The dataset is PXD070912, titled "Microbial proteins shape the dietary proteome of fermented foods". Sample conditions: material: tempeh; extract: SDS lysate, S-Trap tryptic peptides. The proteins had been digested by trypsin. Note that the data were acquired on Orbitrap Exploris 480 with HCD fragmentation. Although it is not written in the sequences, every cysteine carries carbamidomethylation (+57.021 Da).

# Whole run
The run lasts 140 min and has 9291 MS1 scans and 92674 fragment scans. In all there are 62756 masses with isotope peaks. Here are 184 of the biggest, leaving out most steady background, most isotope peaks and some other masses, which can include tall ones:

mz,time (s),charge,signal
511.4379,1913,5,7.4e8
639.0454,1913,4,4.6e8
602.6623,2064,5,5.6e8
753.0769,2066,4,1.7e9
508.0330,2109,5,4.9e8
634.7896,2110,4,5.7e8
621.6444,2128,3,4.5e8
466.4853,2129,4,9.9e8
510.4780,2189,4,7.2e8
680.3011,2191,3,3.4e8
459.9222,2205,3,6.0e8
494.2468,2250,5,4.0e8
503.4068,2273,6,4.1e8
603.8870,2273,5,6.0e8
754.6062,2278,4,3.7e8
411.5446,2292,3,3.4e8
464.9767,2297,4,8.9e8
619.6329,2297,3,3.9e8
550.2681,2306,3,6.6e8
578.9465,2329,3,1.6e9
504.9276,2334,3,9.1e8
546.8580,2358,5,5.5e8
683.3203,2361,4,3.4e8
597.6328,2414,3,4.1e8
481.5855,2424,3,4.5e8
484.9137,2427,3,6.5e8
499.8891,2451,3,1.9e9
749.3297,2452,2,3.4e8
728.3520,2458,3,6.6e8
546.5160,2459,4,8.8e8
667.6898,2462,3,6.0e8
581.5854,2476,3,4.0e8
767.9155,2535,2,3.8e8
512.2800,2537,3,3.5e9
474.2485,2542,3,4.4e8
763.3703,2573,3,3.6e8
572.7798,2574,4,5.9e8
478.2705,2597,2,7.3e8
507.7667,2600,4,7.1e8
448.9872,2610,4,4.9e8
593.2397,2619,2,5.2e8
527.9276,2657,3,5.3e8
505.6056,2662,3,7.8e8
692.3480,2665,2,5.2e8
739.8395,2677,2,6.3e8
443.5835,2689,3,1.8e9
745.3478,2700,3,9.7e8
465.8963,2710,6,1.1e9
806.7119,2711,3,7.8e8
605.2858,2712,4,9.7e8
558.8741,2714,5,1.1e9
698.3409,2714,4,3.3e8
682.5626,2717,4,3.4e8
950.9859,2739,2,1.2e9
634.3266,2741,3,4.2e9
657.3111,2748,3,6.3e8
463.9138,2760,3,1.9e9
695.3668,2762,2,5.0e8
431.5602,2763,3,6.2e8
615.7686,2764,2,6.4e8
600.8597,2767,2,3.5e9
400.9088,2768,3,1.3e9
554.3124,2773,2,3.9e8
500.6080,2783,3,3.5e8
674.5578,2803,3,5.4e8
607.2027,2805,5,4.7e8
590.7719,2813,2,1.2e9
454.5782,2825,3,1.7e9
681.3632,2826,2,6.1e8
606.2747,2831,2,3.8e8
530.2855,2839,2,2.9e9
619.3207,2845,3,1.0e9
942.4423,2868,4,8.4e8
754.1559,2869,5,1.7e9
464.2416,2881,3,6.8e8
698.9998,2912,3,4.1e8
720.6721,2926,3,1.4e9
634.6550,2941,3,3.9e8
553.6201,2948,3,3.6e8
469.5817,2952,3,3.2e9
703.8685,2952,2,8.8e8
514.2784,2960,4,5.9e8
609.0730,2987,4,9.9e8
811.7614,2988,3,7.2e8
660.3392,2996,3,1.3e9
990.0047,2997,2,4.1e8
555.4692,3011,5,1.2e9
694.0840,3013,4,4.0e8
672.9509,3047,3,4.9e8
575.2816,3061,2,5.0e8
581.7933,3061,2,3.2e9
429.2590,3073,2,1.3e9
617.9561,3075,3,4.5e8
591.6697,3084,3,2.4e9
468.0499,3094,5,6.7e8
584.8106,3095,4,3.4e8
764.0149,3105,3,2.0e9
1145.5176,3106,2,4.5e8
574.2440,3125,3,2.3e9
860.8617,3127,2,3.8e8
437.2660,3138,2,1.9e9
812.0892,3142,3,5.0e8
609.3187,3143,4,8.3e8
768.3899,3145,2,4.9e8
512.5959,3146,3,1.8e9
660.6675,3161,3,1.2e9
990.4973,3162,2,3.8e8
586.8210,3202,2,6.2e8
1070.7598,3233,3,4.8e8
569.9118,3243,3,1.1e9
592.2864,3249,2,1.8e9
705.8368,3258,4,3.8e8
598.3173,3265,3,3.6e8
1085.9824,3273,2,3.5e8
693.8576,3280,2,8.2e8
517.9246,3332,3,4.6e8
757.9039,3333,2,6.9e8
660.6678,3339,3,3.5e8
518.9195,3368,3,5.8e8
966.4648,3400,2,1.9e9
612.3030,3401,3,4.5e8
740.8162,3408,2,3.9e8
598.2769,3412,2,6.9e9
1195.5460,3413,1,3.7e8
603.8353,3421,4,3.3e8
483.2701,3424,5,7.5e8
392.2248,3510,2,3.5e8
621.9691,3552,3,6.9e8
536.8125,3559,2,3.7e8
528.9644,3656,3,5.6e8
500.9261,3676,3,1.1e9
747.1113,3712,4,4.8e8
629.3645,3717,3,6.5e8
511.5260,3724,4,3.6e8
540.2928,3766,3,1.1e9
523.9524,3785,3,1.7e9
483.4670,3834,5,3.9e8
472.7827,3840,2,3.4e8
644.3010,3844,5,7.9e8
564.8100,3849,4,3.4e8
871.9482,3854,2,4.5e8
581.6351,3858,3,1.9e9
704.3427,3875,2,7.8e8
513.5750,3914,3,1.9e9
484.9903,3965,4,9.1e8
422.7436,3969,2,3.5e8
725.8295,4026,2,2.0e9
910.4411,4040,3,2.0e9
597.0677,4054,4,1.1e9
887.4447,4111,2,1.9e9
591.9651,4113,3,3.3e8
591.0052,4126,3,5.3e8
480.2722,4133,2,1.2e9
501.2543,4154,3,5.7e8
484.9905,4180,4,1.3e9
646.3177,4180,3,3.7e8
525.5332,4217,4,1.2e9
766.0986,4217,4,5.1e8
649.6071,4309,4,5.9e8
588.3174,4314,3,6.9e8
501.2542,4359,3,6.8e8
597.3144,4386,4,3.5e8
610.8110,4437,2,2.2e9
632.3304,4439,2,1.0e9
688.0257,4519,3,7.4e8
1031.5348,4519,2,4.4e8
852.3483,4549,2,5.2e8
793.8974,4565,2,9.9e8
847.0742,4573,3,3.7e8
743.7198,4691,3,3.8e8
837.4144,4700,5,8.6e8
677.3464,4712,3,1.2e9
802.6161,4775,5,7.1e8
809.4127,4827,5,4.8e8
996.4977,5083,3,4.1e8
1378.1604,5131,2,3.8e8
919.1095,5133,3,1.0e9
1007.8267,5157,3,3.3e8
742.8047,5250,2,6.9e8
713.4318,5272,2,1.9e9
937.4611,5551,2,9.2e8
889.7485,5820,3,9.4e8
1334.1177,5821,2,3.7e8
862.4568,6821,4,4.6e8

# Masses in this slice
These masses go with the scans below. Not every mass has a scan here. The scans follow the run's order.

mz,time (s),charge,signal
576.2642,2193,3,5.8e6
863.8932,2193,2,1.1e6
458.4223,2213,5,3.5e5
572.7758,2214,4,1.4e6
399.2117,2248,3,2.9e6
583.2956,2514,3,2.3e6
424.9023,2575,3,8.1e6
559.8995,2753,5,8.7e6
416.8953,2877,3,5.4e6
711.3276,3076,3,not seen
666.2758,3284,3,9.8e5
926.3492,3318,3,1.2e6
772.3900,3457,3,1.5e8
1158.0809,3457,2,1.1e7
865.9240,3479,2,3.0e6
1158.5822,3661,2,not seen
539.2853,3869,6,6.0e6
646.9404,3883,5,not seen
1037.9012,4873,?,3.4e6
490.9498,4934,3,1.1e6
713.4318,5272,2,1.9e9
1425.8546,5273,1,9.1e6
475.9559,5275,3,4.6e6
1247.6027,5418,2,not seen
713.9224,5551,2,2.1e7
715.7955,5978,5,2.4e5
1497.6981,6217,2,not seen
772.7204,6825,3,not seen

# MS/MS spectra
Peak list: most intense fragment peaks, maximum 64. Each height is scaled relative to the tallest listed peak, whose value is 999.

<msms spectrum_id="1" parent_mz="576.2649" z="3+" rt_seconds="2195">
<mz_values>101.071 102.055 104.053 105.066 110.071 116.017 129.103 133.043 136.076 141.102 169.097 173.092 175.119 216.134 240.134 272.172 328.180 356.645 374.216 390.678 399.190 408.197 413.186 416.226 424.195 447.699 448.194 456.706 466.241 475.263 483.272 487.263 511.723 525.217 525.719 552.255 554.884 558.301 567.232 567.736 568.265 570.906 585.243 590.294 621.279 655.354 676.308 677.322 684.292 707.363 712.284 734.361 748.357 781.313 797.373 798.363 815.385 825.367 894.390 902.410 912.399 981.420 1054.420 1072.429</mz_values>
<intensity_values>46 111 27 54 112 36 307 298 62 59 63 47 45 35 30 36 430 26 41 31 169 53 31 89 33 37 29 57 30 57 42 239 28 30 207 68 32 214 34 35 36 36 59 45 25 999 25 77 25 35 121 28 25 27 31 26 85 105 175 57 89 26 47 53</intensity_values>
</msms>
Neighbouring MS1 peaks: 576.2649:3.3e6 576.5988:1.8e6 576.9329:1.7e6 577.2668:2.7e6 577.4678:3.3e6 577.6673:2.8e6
Fragment assignments: 101.071 is Q immonium, 110.071 is H immonium, 133.043 is C(cam) immonium, 141.102 is int(PA-CO), 169.097 is int(PA), 173.092 is y2, 240.134 is int(PAA), 328.180 is y7(2+), 356.645 is b6(2+), 399.190 is y8-H2O(2+), 408.197 is y8(2+), 413.186 is b7(2+), 416.226 is y4, 424.195 is b4, 447.699 is b8-H2O(2+), 448.194 is b8-NH3(2+), 456.706 is b8(2+), 483.272 is int(PAASR), 487.263 is y5, 552.255 is b5, 558.301 is y6, 585.243 is b10(2+), 655.354 is y7, 684.292 is a6, 712.284 is b6, 797.373 is y8-H2O, 798.363 is y8-NH3, 815.385 is y8, 825.367 is b7, 894.390 is b8-H2O, 902.410 is y9, 912.399 is b8, 1054.420 is b9-H2O, 1072.429 is b9
Best hit: ANTHQCLSCPAASRPG (prob. 0.99)

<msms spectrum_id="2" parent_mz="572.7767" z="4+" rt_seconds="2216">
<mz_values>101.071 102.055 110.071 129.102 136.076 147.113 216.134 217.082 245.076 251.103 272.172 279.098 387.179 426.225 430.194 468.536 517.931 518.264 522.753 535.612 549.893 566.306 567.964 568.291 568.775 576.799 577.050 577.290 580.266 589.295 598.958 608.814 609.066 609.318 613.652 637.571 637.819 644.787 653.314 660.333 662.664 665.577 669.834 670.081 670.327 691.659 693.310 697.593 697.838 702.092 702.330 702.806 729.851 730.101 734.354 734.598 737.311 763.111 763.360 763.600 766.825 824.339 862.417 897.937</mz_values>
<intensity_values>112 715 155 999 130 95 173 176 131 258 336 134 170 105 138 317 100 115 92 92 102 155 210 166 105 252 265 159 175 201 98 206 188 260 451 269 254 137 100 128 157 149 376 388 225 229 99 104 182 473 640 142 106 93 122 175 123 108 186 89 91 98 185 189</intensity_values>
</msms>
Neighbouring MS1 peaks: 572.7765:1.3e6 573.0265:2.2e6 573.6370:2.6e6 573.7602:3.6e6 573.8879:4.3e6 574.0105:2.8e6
Fragment assignments: 101.071 is Q immonium, 129.102 is y1-H2O, 136.076 is Y immonium, 147.113 is y1, 216.134 is b2, 517.931 is y15(3+), 518.264 is y15(3+) iso1, 589.295 is y6, 598.958 is y18(3+), 653.314 is y19(3+), 660.333 is y7, 691.659 is y20(3+), 734.354 is y21(3+), 737.311 is b7, 763.360 is precursor(3+), 862.417 is y17(2+), 897.937 is y18(2+)
Best hit: SKDYAGDAAQKSKDYAGDAAQK (prob. 0.90)

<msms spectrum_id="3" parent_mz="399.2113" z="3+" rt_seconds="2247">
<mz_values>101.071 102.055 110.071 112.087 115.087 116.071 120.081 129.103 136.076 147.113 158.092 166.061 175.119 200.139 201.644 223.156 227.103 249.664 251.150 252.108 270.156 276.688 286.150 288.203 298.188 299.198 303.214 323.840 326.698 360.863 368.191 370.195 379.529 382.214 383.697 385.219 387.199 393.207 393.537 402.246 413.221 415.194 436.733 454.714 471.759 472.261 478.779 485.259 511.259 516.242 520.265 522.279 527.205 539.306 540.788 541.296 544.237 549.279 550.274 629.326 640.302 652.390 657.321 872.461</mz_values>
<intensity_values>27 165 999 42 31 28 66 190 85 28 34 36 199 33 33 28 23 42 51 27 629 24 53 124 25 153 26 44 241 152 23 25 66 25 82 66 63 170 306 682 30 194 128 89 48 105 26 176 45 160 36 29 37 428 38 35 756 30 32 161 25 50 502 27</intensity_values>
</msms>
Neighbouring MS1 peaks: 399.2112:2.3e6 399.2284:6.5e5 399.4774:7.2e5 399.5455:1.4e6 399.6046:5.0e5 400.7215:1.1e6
Fragment assignments: 102.055 is E immonium, 110.071 is H immonium, 112.087 is R-NH3 immonium, 158.092 is y1-NH3, 175.119 is y1, 223.156 is int(LH-CO), 251.150 is int(LH), 252.108 is int(HN), 270.156 is y4(2+), 286.150 is b2, 288.203 is y2, 326.698 is y5(2+), 382.214 is y6-H2O(2+), 385.219 is y3-NH3, 387.199 is a3, 393.207 is precursor-H2O(3+), 393.537 is precursor-NH3(3+), 402.246 is y3, 415.194 is b3, 454.714 is b7(2+), 511.259 is b8(2+), 516.242 is a4, 520.265 is y8(2+), 522.279 is y4-NH3, 527.205 is b4-NH3, 539.306 is y4, 544.237 is b4, 629.326 is a5, 652.390 is y5, 657.321 is b5
Best hit: REEELHNLR (prob. 0.99)

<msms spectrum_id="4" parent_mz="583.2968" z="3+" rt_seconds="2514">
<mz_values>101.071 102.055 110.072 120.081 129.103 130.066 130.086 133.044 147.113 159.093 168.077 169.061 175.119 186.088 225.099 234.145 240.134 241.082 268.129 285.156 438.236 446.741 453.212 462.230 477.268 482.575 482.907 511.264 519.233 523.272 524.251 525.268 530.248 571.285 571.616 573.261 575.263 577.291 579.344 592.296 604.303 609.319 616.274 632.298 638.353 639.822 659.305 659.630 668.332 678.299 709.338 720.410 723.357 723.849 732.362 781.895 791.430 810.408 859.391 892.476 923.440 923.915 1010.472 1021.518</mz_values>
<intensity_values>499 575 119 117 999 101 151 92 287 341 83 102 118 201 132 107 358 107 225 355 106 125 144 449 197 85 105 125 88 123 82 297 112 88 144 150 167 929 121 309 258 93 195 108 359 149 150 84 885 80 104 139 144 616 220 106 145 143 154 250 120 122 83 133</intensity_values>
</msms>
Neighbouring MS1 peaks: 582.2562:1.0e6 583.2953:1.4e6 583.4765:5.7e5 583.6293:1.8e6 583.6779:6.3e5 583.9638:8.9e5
Fragment assignments: 101.071 is a1, 102.055 is E immonium, 129.103 is y1-H2O, 130.086 is y1-NH3, 147.113 is y1, 159.093 is W immonium, 168.077 is b2-H2O, 169.061 is b2-NH3, 186.088 is b2, 268.129 is b3-NH3, 285.156 is b3, 446.741 is y8(2+), 453.212 is b5-NH3, 477.268 is y4, 511.264 is y9(2+), 524.251 is b6-NH3, 575.263 is y5-NH3, 577.291 is precursor-H2O(3+), 592.296 is y5, 604.303 is y10(2+), 639.822 is y11(2+), 668.332 is y12(2+), 709.338 is b7-H2O, 723.357 is y13-H2O(2+), 723.849 is y13-NH3(2+), 732.362 is y13(2+), 781.895 is y14(2+), 791.430 is y7, 810.408 is y15(2+), 892.476 is y8, 1010.472 is b10-H2O, 1021.518 is y9
Best hit: QGVQGAWETAKDTTQK (prob. 0.99)

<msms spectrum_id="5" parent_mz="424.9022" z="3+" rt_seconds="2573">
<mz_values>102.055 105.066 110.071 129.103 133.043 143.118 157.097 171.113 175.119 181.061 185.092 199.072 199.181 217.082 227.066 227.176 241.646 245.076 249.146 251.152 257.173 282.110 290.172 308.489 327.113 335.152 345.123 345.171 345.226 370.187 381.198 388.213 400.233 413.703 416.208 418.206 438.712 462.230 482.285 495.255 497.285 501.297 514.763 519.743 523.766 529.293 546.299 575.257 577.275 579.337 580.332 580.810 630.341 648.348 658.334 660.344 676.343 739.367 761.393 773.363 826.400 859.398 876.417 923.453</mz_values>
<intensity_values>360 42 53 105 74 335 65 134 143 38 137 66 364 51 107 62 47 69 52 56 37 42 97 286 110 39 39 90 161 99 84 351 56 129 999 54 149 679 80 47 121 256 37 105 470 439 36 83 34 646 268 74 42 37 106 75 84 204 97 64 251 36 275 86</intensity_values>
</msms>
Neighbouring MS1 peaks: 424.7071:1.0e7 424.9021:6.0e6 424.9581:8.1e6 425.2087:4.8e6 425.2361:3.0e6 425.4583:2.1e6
Fragment assignments: 102.055 is E immonium, 175.119 is y1, 199.181 is a2, 227.176 is b2, 381.198 is y6(2+), 400.233 is y3-NH3, 438.712 is y7(2+), 495.255 is y8(2+), 514.763 is y9-H2O(2+), 523.766 is y9(2+), 546.299 is y4, 660.344 is y5, 761.393 is y6, 859.398 is y7-NH3, 876.417 is y7
Best hit: IIGIDTNENKR (prob. 0.99)
Probable co-eluting peptide: RGMAIEDPSCPHGIR (4+, m/z 424.71): 345.171 is b3, 345.226 is y3, 416.208 is b4, 482.285 is y4, 529.293 is b5, 579.337 is y5, 658.334 is b6, 739.367 is y6, 773.363 is b7, 826.400 is y7, 923.453 is y8

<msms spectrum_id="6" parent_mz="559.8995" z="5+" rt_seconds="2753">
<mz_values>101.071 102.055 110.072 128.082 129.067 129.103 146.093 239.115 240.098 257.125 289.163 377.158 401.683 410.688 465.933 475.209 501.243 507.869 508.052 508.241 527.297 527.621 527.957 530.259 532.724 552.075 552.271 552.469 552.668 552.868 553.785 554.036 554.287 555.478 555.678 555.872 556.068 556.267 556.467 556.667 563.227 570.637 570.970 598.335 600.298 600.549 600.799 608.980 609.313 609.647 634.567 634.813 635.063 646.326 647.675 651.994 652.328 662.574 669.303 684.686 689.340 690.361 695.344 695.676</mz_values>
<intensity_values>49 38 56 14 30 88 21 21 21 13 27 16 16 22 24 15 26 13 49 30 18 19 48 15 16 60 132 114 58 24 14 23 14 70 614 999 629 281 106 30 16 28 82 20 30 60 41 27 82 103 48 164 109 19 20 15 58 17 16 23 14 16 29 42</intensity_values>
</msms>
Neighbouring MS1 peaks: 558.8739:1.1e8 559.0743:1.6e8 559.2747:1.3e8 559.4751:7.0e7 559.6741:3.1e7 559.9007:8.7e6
Fragment assignments: no ion series assigned
Best hit: none found

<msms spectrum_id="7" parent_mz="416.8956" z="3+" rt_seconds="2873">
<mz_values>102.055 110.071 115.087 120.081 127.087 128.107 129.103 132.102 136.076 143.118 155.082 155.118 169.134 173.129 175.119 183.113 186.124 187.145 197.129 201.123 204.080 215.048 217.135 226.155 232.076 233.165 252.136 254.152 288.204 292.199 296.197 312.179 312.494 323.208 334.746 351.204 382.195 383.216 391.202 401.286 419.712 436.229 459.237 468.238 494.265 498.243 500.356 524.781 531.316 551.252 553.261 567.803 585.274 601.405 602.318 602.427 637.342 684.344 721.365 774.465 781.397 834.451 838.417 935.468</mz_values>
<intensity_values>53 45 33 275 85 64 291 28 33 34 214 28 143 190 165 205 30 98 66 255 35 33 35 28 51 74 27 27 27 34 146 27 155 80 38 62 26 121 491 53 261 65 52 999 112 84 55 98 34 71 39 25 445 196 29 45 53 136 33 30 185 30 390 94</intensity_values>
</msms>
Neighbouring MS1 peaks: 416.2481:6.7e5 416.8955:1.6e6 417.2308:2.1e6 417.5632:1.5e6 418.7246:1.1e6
Fragment assignments: 110.071 is H immonium, 127.087 is int(PG-CO), 155.082 is int(PG), 169.134 is int(PV-CO), 173.129 is a2, 175.119 is y1, 183.113 is b2-H2O, 197.129 is int(PV), 201.123 is b2, 252.136 is int(PGP), 254.152 is int(GPV), 296.197 is b3-H2O, 312.179 is y2, 312.494 is y9(3+), 351.204 is int(PGPV), 382.195 is y7-H2O(2+), 383.216 is y3, 391.202 is y7(2+), 419.712 is y8(2+), 459.237 is y9-H2O(2+), 468.238 is y9(2+), 498.243 is y4, 524.781 is y10(2+), 553.261 is int(PGPVSD), 585.274 is y5, 684.344 is y6, 781.397 is y7, 838.417 is y8, 935.468 is y9
Best hit: VTIPGPVSDAHR (prob. 0.99)

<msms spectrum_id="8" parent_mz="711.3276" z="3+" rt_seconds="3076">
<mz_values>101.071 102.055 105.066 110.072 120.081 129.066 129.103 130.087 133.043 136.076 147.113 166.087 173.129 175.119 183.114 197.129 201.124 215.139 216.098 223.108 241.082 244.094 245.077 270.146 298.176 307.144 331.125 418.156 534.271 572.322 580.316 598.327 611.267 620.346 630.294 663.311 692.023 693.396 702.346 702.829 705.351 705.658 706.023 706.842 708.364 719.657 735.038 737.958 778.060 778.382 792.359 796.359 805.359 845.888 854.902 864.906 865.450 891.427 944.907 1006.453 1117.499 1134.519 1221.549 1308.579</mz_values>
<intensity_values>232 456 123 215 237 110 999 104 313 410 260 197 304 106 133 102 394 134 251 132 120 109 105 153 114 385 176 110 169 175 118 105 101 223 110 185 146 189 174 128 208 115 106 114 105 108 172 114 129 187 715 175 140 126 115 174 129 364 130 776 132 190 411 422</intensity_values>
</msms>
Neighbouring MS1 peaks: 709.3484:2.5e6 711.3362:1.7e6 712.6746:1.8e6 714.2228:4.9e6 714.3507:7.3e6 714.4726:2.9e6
Fragment assignments: no ion series assigned
Best hit: no confident match
Several fragments fit a peptide of similar m/z: ISSQDVEENICK (2+, m/z 711.33): 147.113 is y1, 201.124 is b2, 307.144 is y2, 534.271 is y4, 663.311 is y5, 792.359 is y6, 891.427 is y7, 1006.453 is y8, 1221.549 is y10, 1308.579 is y11

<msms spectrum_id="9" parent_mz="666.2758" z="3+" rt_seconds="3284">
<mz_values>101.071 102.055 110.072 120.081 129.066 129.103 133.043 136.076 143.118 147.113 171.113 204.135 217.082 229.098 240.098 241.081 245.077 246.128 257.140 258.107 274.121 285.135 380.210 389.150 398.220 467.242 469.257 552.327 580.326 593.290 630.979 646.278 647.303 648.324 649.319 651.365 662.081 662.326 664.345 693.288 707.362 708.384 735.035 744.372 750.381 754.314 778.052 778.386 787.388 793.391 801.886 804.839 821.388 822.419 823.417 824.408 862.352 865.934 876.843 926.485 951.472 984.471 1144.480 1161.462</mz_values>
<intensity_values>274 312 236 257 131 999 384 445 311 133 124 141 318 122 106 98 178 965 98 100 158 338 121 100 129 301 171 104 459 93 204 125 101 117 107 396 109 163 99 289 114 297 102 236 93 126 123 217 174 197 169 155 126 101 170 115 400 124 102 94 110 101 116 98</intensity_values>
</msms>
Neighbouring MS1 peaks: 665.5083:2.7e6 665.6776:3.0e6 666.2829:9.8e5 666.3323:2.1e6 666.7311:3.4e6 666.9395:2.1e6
Fragment assignments: 120.081 is F immonium, 133.043 is a1, 136.076 is Y immonium, 246.128 is a2, 274.121 is b2, 389.150 is b3, 646.278 is y10(2+), 693.288 is y6, 754.314 is y12(2+), 804.839 is y13(2+), 821.388 is y7, 862.352 is y14(2+), 1144.480 is y9
Best hit: CLDTTDFCYKPCKSSD (prob. 0.90)

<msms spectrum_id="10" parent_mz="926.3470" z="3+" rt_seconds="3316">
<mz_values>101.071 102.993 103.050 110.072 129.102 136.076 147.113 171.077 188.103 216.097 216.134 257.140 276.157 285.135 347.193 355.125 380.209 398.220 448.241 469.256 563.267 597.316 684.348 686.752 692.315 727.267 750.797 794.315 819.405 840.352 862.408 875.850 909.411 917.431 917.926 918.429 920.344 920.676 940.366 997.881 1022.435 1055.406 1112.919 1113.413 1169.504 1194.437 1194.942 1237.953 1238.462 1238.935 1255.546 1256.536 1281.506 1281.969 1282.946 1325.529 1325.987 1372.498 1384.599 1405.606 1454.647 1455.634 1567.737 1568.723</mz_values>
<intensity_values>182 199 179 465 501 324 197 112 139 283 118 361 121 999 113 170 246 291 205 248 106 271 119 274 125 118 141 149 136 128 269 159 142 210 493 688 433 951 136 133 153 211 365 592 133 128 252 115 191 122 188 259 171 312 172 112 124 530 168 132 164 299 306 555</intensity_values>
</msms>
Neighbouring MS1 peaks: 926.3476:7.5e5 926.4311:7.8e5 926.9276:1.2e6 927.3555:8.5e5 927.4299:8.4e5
Fragment assignments: 101.071 is a1, 136.076 is Y immonium, 188.103 is a2, 216.097 is b2, 686.752 is y10(2+), 727.267 is y5, 750.797 is y11(2+), 794.315 is y12(2+), 840.352 is y6, 875.850 is y13(2+), 920.344 is precursor-H2O(3+), 920.676 is precursor-NH3(3+), 940.366 is y14(2+), 997.881 is y15(2+), 1055.406 is y16(2+), 1112.919 is y17(2+), 1113.413 is y17(2+) iso1, 1194.437 is y18(2+), 1194.942 is y18(2+) iso1, 1237.953 is y19(2+), 1238.462 is y19(2+) iso1, 1372.498 is y10
Best hit: QSSSYDDDEYSKPCCDLCMCTR (prob. 0.99)

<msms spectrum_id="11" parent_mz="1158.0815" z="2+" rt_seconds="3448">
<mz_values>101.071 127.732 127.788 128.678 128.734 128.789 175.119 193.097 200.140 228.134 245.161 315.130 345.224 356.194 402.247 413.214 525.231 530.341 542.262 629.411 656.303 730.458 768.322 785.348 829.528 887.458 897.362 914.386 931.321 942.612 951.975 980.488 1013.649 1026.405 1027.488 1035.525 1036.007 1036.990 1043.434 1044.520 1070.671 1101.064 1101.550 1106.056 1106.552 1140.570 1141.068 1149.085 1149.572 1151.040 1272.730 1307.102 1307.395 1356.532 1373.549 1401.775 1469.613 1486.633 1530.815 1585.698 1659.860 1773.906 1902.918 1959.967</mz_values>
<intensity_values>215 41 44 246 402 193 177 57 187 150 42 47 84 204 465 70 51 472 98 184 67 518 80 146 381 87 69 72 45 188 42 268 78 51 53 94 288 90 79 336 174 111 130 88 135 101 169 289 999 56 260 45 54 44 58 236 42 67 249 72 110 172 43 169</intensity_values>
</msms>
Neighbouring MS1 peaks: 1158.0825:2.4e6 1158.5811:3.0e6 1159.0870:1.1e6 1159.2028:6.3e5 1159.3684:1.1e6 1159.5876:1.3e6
Fragment assignments: 101.071 is Q immonium, 175.119 is y1, 200.140 is a2, 228.134 is b2, 315.130 is int(QGE), 345.224 is y3, 356.194 is b3, 402.247 is y4, 413.214 is b4, 525.231 is b5-NH3, 530.341 is y5, 542.262 is b5, 629.411 is y6, 656.303 is b6, 730.458 is y7, 768.322 is b7-NH3, 785.348 is b7, 829.528 is y8, 887.458 is y17(2+), 897.362 is b8-NH3, 914.386 is b8, 942.612 is y9, 951.975 is y18(2+), 980.488 is y19(2+), 1013.649 is y10, 1026.405 is b9-NH3, 1036.007 is y20-NH3(2+), 1043.434 is b9, 1044.520 is y20(2+), 1070.671 is y11, 1101.064 is y21(2+), 1149.085 is precursor-H2O(2+), 1149.572 is precursor-NH3(2+), 1272.730 is y13, 1356.532 is b13-NH3, 1373.549 is b13, 1401.775 is y14, 1469.613 is b14-NH3, 1486.633 is b14, 1530.815 is y15, 1585.698 is b15, 1659.860 is y16, 1773.906 is y17, 1959.967 is y19
Best hit: NLQGENEEEDSGAIVTVKGGLR (prob. 0.99)

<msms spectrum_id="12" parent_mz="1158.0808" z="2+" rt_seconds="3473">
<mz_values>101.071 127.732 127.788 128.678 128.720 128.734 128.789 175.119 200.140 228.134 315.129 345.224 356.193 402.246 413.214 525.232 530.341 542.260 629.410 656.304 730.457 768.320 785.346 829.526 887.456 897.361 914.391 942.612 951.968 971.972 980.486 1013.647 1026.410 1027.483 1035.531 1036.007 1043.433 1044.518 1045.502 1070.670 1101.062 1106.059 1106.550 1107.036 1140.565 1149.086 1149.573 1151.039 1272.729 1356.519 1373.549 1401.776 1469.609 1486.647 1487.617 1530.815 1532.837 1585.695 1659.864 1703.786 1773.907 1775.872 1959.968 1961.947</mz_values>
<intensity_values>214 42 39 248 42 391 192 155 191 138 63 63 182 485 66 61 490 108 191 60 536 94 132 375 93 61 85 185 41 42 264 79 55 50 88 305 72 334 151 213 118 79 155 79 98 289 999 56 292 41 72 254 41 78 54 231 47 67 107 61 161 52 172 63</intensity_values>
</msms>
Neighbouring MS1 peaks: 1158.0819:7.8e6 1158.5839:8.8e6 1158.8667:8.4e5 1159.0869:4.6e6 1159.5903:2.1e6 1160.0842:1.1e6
The same precursor as scan 11 and at about the same time. The peaks in common include that scan's y16, y17, y17(2+), y18(2+), y19, y19(2+), y20(2+) and y21(2+).
Fragment assignments: 101.071 is Q immonium, 175.119 is y1, 200.140 is a2, 228.134 is b2, 315.129 is int(QGE), 345.224 is y3, 356.193 is b3, 402.246 is y4, 413.214 is b4, 525.232 is b5-NH3, 530.341 is y5, 542.260 is b5, 629.410 is y6, 656.304 is b6, 730.457 is y7, 768.320 is b7-NH3, 785.346 is b7, 829.526 is y8, 887.456 is y17(2+), 897.361 is b8-NH3, 914.391 is b8, 942.612 is y9, 951.968 is y18(2+), 971.972 is y19-NH3(2+), 980.486 is y19(2+), 1013.647 is y10, 1026.410 is b9-NH3, 1036.007 is y20-NH3(2+), 1043.433 is b9, 1044.518 is y20(2+), 1070.670 is y11, 1101.062 is y21(2+), 1149.086 is precursor-H2O(2+), 1149.573 is precursor-NH3(2+), 1272.729 is y13, 1356.519 is b13-NH3, 1373.549 is b13, 1401.776 is y14, 1469.609 is b14-NH3, 1486.647 is b14, 1530.815 is y15, 1585.695 is b15, 1659.864 is y16, 1773.907 is y17, 1959.968 is y19
Best hit: NLQGENEEEDSGAIVTVKGGLR (prob. 0.99)

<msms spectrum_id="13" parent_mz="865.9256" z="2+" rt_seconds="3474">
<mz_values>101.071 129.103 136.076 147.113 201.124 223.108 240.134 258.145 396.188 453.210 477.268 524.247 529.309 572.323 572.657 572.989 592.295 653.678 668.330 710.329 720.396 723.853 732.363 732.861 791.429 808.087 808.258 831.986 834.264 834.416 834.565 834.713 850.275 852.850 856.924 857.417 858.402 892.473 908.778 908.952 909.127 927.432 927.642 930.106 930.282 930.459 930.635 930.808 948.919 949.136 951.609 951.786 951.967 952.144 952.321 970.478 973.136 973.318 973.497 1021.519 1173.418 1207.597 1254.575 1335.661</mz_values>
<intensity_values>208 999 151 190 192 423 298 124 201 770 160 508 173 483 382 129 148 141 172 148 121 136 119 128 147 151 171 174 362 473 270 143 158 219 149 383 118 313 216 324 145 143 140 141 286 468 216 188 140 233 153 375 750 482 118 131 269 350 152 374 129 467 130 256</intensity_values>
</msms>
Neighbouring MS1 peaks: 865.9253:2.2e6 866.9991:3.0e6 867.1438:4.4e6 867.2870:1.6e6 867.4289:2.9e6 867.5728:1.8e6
Relative to scan 4, this peptide measures about 17.03 Da lighter. Shared peaks include that scan's y1, y4, y5, y7, y8, y9, y12(2+) and y13(2+).
Fragment assignments: 101.071 is Q immonium, 129.103 is y1-H2O, 147.113 is y1, 240.134 is a3, 258.145 is y2-NH3, 396.188 is b4, 453.210 is b5, 477.268 is y4, 524.247 is b6, 592.295 is y5, 668.330 is y12(2+), 710.329 is b7, 720.396 is y6, 723.853 is y13-NH3(2+), 732.363 is y13(2+), 732.861 is y13(2+) iso1, 791.429 is y7, 856.924 is precursor-H2O(2+), 857.417 is precursor-NH3(2+), 892.473 is y8, 1021.519 is y9, 1207.597 is y10, 1254.575 is b12, 1335.661 is y12
Best hit: (-17.03)-QGVQGAWETAKDTTQK (prob. 0.99)

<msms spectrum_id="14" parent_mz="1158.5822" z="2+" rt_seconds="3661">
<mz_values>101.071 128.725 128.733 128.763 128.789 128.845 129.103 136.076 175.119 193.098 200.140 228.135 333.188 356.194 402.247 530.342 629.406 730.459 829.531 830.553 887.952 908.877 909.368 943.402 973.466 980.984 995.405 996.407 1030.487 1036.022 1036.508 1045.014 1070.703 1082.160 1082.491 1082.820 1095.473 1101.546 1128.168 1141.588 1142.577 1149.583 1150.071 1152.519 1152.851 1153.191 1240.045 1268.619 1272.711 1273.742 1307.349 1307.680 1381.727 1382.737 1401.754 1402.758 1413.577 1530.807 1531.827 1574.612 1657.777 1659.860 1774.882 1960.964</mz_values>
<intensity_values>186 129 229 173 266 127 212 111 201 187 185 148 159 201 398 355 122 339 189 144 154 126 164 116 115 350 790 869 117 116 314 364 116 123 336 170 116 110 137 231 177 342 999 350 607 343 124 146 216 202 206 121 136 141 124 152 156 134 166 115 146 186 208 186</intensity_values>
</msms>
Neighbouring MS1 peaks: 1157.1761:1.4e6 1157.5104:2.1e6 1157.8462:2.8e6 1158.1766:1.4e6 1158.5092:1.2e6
Relative to scan 11, this peptide measures about 1.00 Da heavier. The peaks in common include scan 11's y5, y6, y7, y8, y13, y14, y15 and y16. Moved by the same mass, divided by the ion's charge: scan 11's y17 to 1774.882, y17(2+) to 887.952, y19 to 1960.964, y19(2+) to 980.984, y20(2+) to 1045.014.
Fragment assignments: 101.071 is Q immonium, 175.119 is y1, 200.140 is a2, 228.135 is b2, 356.194 is b3, 402.247 is y4, 530.342 is y5, 629.406 is y6, 730.459 is y7, 829.531 is y8, 887.952 is y17(2+), 980.984 is y19(2+), 1036.508 is y20-NH3(2+), 1045.014 is y20(2+), 1101.546 is y21(2+), 1149.583 is precursor-H2O(2+), 1150.071 is precursor-NH3(2+), 1272.711 is y13, 1401.754 is y14, 1402.758 is y14 iso1, 1530.807 is y15, 1659.860 is y16, 1774.882 is y17, 1960.964 is y19
Best hit: NLQGEN(+0.98)EEEDSGAIVTVKGGLR (prob. 0.90)

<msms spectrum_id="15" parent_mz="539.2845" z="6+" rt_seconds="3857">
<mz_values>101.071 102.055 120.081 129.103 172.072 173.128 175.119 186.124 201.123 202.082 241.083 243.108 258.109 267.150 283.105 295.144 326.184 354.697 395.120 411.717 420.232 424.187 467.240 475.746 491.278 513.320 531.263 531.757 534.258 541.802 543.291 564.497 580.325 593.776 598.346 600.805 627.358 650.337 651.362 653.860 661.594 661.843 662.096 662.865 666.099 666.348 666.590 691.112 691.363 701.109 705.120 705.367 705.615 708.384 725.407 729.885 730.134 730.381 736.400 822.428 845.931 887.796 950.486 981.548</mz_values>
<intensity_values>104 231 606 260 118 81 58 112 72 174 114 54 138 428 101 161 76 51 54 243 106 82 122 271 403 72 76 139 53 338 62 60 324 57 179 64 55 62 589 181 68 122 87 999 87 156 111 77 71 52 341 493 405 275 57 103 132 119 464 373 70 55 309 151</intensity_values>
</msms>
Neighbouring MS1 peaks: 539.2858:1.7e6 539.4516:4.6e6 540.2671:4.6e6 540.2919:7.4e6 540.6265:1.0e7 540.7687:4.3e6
Fragment assignments: 101.071 is Q immonium, 102.055 is E immonium, 173.128 is a2, 175.119 is y1, 201.123 is b2, 543.291 is y9(2+), 600.805 is y10(2+), 650.337 is y11(2+), 845.931 is y14(2+), 887.796 is y23(3+), 950.486 is y16-H2O(2+)
Best hit: ISNVGVEQDKGVSVKDYLVDKLRPGDEDR (prob. 0.90)

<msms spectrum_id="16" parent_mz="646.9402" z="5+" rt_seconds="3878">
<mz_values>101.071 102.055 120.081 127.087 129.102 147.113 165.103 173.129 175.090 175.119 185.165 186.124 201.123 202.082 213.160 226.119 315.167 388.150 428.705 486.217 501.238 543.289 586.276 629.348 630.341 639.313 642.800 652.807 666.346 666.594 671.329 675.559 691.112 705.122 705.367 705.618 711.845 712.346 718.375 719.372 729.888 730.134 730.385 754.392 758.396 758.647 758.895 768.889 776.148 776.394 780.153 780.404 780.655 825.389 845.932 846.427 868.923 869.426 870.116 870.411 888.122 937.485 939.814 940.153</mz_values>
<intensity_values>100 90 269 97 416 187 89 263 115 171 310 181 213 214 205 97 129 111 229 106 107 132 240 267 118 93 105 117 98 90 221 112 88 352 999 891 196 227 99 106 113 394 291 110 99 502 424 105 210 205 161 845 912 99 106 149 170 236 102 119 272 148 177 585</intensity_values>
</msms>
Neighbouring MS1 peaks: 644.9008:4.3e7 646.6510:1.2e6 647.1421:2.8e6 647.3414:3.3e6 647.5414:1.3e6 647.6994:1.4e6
The same neutral mass as scan 15, in a different charge state and at about the same time. The peaks in common include scan 15's b2, y1 and y9(2+).
Fragment assignments: 101.071 is Q immonium, 102.055 is E immonium, 173.129 is a2, 175.119 is y1, 201.123 is b2, 315.167 is b3, 543.289 is y9(2+), 939.814 is y25(3+)
Best hit: ISNVGVEQDKGVSVKDYLVDKLRPGDEDR (prob. 0.60)

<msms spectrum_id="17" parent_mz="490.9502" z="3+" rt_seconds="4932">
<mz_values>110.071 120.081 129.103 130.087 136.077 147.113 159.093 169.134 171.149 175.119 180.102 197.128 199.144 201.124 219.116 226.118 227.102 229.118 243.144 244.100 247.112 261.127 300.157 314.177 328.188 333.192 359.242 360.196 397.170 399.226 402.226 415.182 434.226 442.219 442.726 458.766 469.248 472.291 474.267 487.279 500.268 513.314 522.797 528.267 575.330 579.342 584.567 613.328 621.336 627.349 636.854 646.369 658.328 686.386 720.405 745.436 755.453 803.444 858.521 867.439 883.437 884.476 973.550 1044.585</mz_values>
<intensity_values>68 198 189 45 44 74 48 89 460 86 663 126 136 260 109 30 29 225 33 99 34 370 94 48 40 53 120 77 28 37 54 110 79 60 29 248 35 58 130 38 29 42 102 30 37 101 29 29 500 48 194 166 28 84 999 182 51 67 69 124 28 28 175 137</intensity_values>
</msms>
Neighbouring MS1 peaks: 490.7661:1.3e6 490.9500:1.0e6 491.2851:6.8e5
Fragment assignments: 129.103 is y1-H2O, 130.087 is y1-NH3, 147.113 is y1, 159.093 is W immonium, 171.149 is a2, 199.144 is b2, 300.157 is int(DLA), 314.177 is b3, 328.188 is int(VDL), 333.192 is y2, 399.226 is int(VDLA), 415.182 is int(DLAD), 487.279 is y8(2+), 522.797 is y9(2+), 575.330 is y4, 579.342 is y10(2+), 613.328 is b6, 636.854 is y11(2+), 646.369 is y5, 686.386 is y12(2+), 745.436 is y6, 858.521 is y7, 973.550 is y8, 1044.585 is y9
Best hit: VVDLADIVANKWK (prob. 0.99)
Probable co-eluting peptide: LM(+15.99)VFDLAR (2+, m/z 490.77): 175.119 is y1, 261.127 is b2, 359.242 is y3, 360.196 is b3, 474.267 is y4, 621.336 is y5, 720.405 is y6, 867.439 is y7

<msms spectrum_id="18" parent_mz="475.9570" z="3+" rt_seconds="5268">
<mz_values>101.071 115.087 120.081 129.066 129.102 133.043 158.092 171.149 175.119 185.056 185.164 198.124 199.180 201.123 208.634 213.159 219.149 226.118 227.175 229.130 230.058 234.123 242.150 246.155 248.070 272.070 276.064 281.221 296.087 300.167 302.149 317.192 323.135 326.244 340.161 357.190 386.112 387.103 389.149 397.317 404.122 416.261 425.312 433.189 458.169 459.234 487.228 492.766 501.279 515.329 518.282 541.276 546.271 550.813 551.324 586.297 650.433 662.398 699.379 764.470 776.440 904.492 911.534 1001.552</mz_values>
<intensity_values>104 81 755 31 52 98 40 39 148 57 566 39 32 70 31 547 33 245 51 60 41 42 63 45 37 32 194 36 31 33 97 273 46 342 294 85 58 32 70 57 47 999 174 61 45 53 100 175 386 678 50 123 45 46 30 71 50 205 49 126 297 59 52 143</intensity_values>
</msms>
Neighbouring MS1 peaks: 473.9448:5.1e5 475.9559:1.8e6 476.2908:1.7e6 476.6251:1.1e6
Fragment assignments: 101.071 is Q immonium, 120.081 is F immonium, 158.092 is y1-NH3, 175.119 is y1, 185.164 is a2, 198.124 is int(PQ-CO), 199.180 is int(LI-CO), 208.634 is y4(2+), 213.159 is b2, 226.118 is int(PQ), 227.175 is int(LI), 229.130 is y2-NH3, 242.150 is int(VAA), 246.155 is y2, 300.167 is y3-NH3, 317.192 is y3, 326.244 is b3, 340.161 is int(PQN), 397.317 is a4, 416.261 is y4, 425.312 is b4, 487.228 is int(PQNF), 492.766 is y9-NH3(2+), 501.279 is y9(2+), 515.329 is y5, 550.813 is y10(2+), 586.297 is int(PQNFV), 662.398 is y6, 764.470 is b7, 776.440 is y7, 904.492 is y8, 911.534 is b8, 1001.552 is y9
Best hit: VLIVPQNFVVAAR (prob. 0.99)

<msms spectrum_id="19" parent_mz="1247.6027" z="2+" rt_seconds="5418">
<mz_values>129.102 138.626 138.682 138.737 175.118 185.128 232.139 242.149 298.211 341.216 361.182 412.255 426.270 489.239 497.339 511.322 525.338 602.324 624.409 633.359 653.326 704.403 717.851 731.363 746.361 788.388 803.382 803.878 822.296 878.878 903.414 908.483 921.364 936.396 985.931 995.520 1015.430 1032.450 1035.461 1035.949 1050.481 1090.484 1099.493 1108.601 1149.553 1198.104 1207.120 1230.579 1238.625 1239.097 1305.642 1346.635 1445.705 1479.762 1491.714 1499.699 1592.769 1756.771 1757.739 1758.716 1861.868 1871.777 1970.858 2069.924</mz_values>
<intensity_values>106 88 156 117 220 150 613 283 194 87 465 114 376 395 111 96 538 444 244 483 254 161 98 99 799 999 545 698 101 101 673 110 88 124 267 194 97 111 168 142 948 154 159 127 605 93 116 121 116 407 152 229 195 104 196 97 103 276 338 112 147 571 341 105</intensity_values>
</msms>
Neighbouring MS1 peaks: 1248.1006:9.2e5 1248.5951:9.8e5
Fragment assignments: 129.102 is y1-H2O, 633.359 is y5, 704.403 is y6, 908.483 is y8, 995.520 is y9, 1015.430 is b8, 1035.461 is b19-H2O(2+), 1035.949 is b19-NH3(2+), 1108.601 is y10, 1239.097 is precursor-NH3(2+), 1479.762 is y14, 1499.699 is b13, 1861.868 is b17, 2069.924 is b19-H2O
Best hit: KQQEEENEGSNILSGFAPEFLK (prob. 0.85)

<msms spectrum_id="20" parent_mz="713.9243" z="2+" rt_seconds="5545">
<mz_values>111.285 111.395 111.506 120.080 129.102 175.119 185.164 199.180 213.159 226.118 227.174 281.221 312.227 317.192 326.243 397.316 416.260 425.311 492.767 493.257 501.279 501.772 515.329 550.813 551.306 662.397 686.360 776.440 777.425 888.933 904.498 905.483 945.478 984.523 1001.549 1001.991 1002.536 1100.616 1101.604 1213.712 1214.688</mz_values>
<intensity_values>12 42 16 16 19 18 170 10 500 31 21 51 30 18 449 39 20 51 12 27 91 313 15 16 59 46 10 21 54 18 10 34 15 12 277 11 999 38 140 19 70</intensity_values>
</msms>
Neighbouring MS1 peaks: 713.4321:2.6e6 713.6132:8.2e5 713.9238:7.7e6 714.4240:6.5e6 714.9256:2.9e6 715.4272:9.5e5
Relative to scan 18, the neutral mass is about 0.98 Da heavier. Recurring here: scan 18's b2, b3, b4, y1, y3, y4, y5 and y6. Moved by the same mass, divided by the ion's charge: that scan's y7 to 777.425, y8 to 905.483, y9 to 1002.536, y9(2+) to 501.772, y10(2+) to 551.306.
Fragment assignments: 120.080 is F immonium, 175.119 is y1, 185.164 is a2, 199.180 is int(LI-CO), 213.159 is b2, 226.118 is int(PQ), 227.174 is int(LI), 317.192 is y3, 326.243 is b3, 397.316 is a4, 416.260 is y4, 425.311 is b4, 493.257 is y9-NH3(2+), 501.772 is y9(2+), 515.329 is y5, 551.306 is y10(2+), 662.397 is y6, 777.425 is y7, 905.483 is y8, 1002.536 is y9, 1101.604 is y10, 1214.688 is y11
Best hit: VLIVPQN(+0.98)FVVAAR (prob. 0.85); or VLIVPQ(+0.98)NFVVAAR (prob. 0.15)

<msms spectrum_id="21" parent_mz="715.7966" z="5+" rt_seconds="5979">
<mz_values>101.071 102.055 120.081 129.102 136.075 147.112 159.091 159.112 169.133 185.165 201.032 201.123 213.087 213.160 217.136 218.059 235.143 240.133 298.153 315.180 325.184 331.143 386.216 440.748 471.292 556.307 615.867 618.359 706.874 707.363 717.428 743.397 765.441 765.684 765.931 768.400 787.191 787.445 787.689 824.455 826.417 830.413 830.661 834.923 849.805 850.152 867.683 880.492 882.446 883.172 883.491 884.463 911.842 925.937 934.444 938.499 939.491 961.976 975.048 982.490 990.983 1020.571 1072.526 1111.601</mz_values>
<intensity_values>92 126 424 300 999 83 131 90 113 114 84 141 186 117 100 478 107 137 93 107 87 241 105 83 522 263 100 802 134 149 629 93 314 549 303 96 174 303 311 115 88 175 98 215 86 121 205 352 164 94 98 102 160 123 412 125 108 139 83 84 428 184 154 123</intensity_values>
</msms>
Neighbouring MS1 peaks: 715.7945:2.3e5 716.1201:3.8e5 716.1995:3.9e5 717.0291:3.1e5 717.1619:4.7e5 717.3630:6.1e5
Fragment assignments: 102.055 is E immonium, 218.059 is b2, 331.143 is b3, 556.307 is y10(2+), 743.397 is y6, 884.463 is y16(2+), 1111.601 is y10
Best hit: GCIVSPDLSVLNLVIVKKGENDLPGLTDVEKPR (prob. 0.60)
Probable co-eluting peptide: WKAPLIDNPDFKDDPDLYVFPNLK (4+, m/z 715.87): 147.112 is y1, 315.180 is b2, 386.216 is b3, 471.292 is y4, 618.359 is y5, 717.428 is y6, 880.492 is y7

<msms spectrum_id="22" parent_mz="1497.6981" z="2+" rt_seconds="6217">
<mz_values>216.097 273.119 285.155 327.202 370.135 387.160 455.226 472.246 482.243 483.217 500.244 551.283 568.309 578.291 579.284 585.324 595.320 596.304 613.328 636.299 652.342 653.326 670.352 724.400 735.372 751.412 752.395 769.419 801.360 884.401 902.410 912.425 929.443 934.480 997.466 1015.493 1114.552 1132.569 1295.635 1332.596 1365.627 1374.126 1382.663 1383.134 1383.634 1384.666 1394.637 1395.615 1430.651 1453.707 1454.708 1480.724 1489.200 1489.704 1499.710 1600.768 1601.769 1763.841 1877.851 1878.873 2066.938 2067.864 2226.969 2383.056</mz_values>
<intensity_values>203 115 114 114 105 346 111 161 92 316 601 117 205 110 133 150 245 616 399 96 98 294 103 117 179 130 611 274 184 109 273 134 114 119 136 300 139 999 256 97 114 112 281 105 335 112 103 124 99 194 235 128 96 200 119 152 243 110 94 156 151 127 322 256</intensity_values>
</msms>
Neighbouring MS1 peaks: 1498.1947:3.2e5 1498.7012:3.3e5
Fragment assignments: 216.097 is b2, 273.119 is b3, 285.155 is int(GNL), 327.202 is int(PTK), 370.135 is b4-NH3, 387.160 is b4, 483.217 is b5-NH3, 500.244 is b5, 595.320 is b6-H2O, 596.304 is b6-NH3, 613.328 is b6, 652.342 is b7-H2O, 653.326 is b7-NH3, 670.352 is b7, 751.412 is b8-H2O, 752.395 is b8-NH3, 769.419 is b8, 912.425 is b9-NH3, 929.443 is b9, 1114.552 is y10-H2O, 1132.569 is y10, 1295.635 is y11, 1365.627 is y12-NH3, 1382.663 is y12, 1430.651 is b26-NH3(2+), 1453.707 is y13, 1454.708 is y13 iso1, 1600.768 is y14, 1601.769 is y14 iso1, 1763.841 is y15
Best hit: NTGNLLGVCGMNYFASYPTKEESETLV (prob. 0.99)

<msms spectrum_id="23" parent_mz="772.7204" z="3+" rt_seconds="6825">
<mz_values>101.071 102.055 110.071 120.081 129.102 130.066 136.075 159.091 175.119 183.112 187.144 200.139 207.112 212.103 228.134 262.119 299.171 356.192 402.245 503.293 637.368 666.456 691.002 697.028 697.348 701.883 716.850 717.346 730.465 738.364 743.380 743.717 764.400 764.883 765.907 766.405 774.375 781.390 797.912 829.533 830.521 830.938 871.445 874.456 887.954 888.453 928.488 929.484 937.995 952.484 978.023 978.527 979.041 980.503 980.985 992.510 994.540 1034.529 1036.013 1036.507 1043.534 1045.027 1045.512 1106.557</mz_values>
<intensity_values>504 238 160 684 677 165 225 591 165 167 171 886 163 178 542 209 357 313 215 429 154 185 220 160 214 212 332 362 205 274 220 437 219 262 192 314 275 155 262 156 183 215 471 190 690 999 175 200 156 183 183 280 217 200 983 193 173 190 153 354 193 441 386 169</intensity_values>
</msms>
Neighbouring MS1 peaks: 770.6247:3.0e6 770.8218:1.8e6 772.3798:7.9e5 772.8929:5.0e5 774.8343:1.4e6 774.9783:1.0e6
Fragment assignments: no ion series assigned
Best hit: no confident match

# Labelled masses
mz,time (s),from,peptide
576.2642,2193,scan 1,ANTHQCLSCPAASRPG
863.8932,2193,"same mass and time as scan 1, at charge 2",ANTHQCLSCPAASRPG
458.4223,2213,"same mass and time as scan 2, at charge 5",SKDYAGDAAQKSKDYAGDAAQK
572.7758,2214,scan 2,SKDYAGDAAQKSKDYAGDAAQK
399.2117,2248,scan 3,REEELHNLR
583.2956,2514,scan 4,QGVQGAWETAKDTTQK
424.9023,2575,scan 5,IIGIDTNENKR
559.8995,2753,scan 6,no label
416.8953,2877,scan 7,VTIPGPVSDAHR
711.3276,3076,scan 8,no label
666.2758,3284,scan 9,CLDTTDFCYKPCKSSD
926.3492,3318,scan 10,QSSSYDDDEYSKPCCDLCMCTR
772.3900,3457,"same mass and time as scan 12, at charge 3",NLQGENEEEDSGAIVTVKGGLR
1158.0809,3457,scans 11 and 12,NLQGENEEEDSGAIVTVKGGLR
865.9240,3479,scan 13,(-17.03)-QGVQGAWETAKDTTQK
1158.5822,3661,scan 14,NLQGEN(+0.98)EEEDSGAIVTVKGGLR
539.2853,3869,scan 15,ISNVGVEQDKGVSVKDYLVDKLRPGDEDR
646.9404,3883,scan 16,ISNVGVEQDKGVSVKDYLVDKLRPGDEDR (uncertain)
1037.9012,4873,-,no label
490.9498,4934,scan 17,VVDLADIVANKWK
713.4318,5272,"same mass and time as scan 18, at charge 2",VLIVPQNFVVAAR
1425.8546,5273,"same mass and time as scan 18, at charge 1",VLIVPQNFVVAAR
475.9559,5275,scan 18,VLIVPQNFVVAAR
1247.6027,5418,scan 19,KQQEEENEGSNILSGFAPEFLK
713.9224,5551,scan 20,VLIVPQN(+0.98)FVVAAR (site uncertain)
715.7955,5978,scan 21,GCIVSPDLSVLNLVIVKKGENDLPGLTDVEKPR (uncertain)
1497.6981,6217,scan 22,NTGNLLGVCGMNYFASYPTKEESETLV
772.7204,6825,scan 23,no label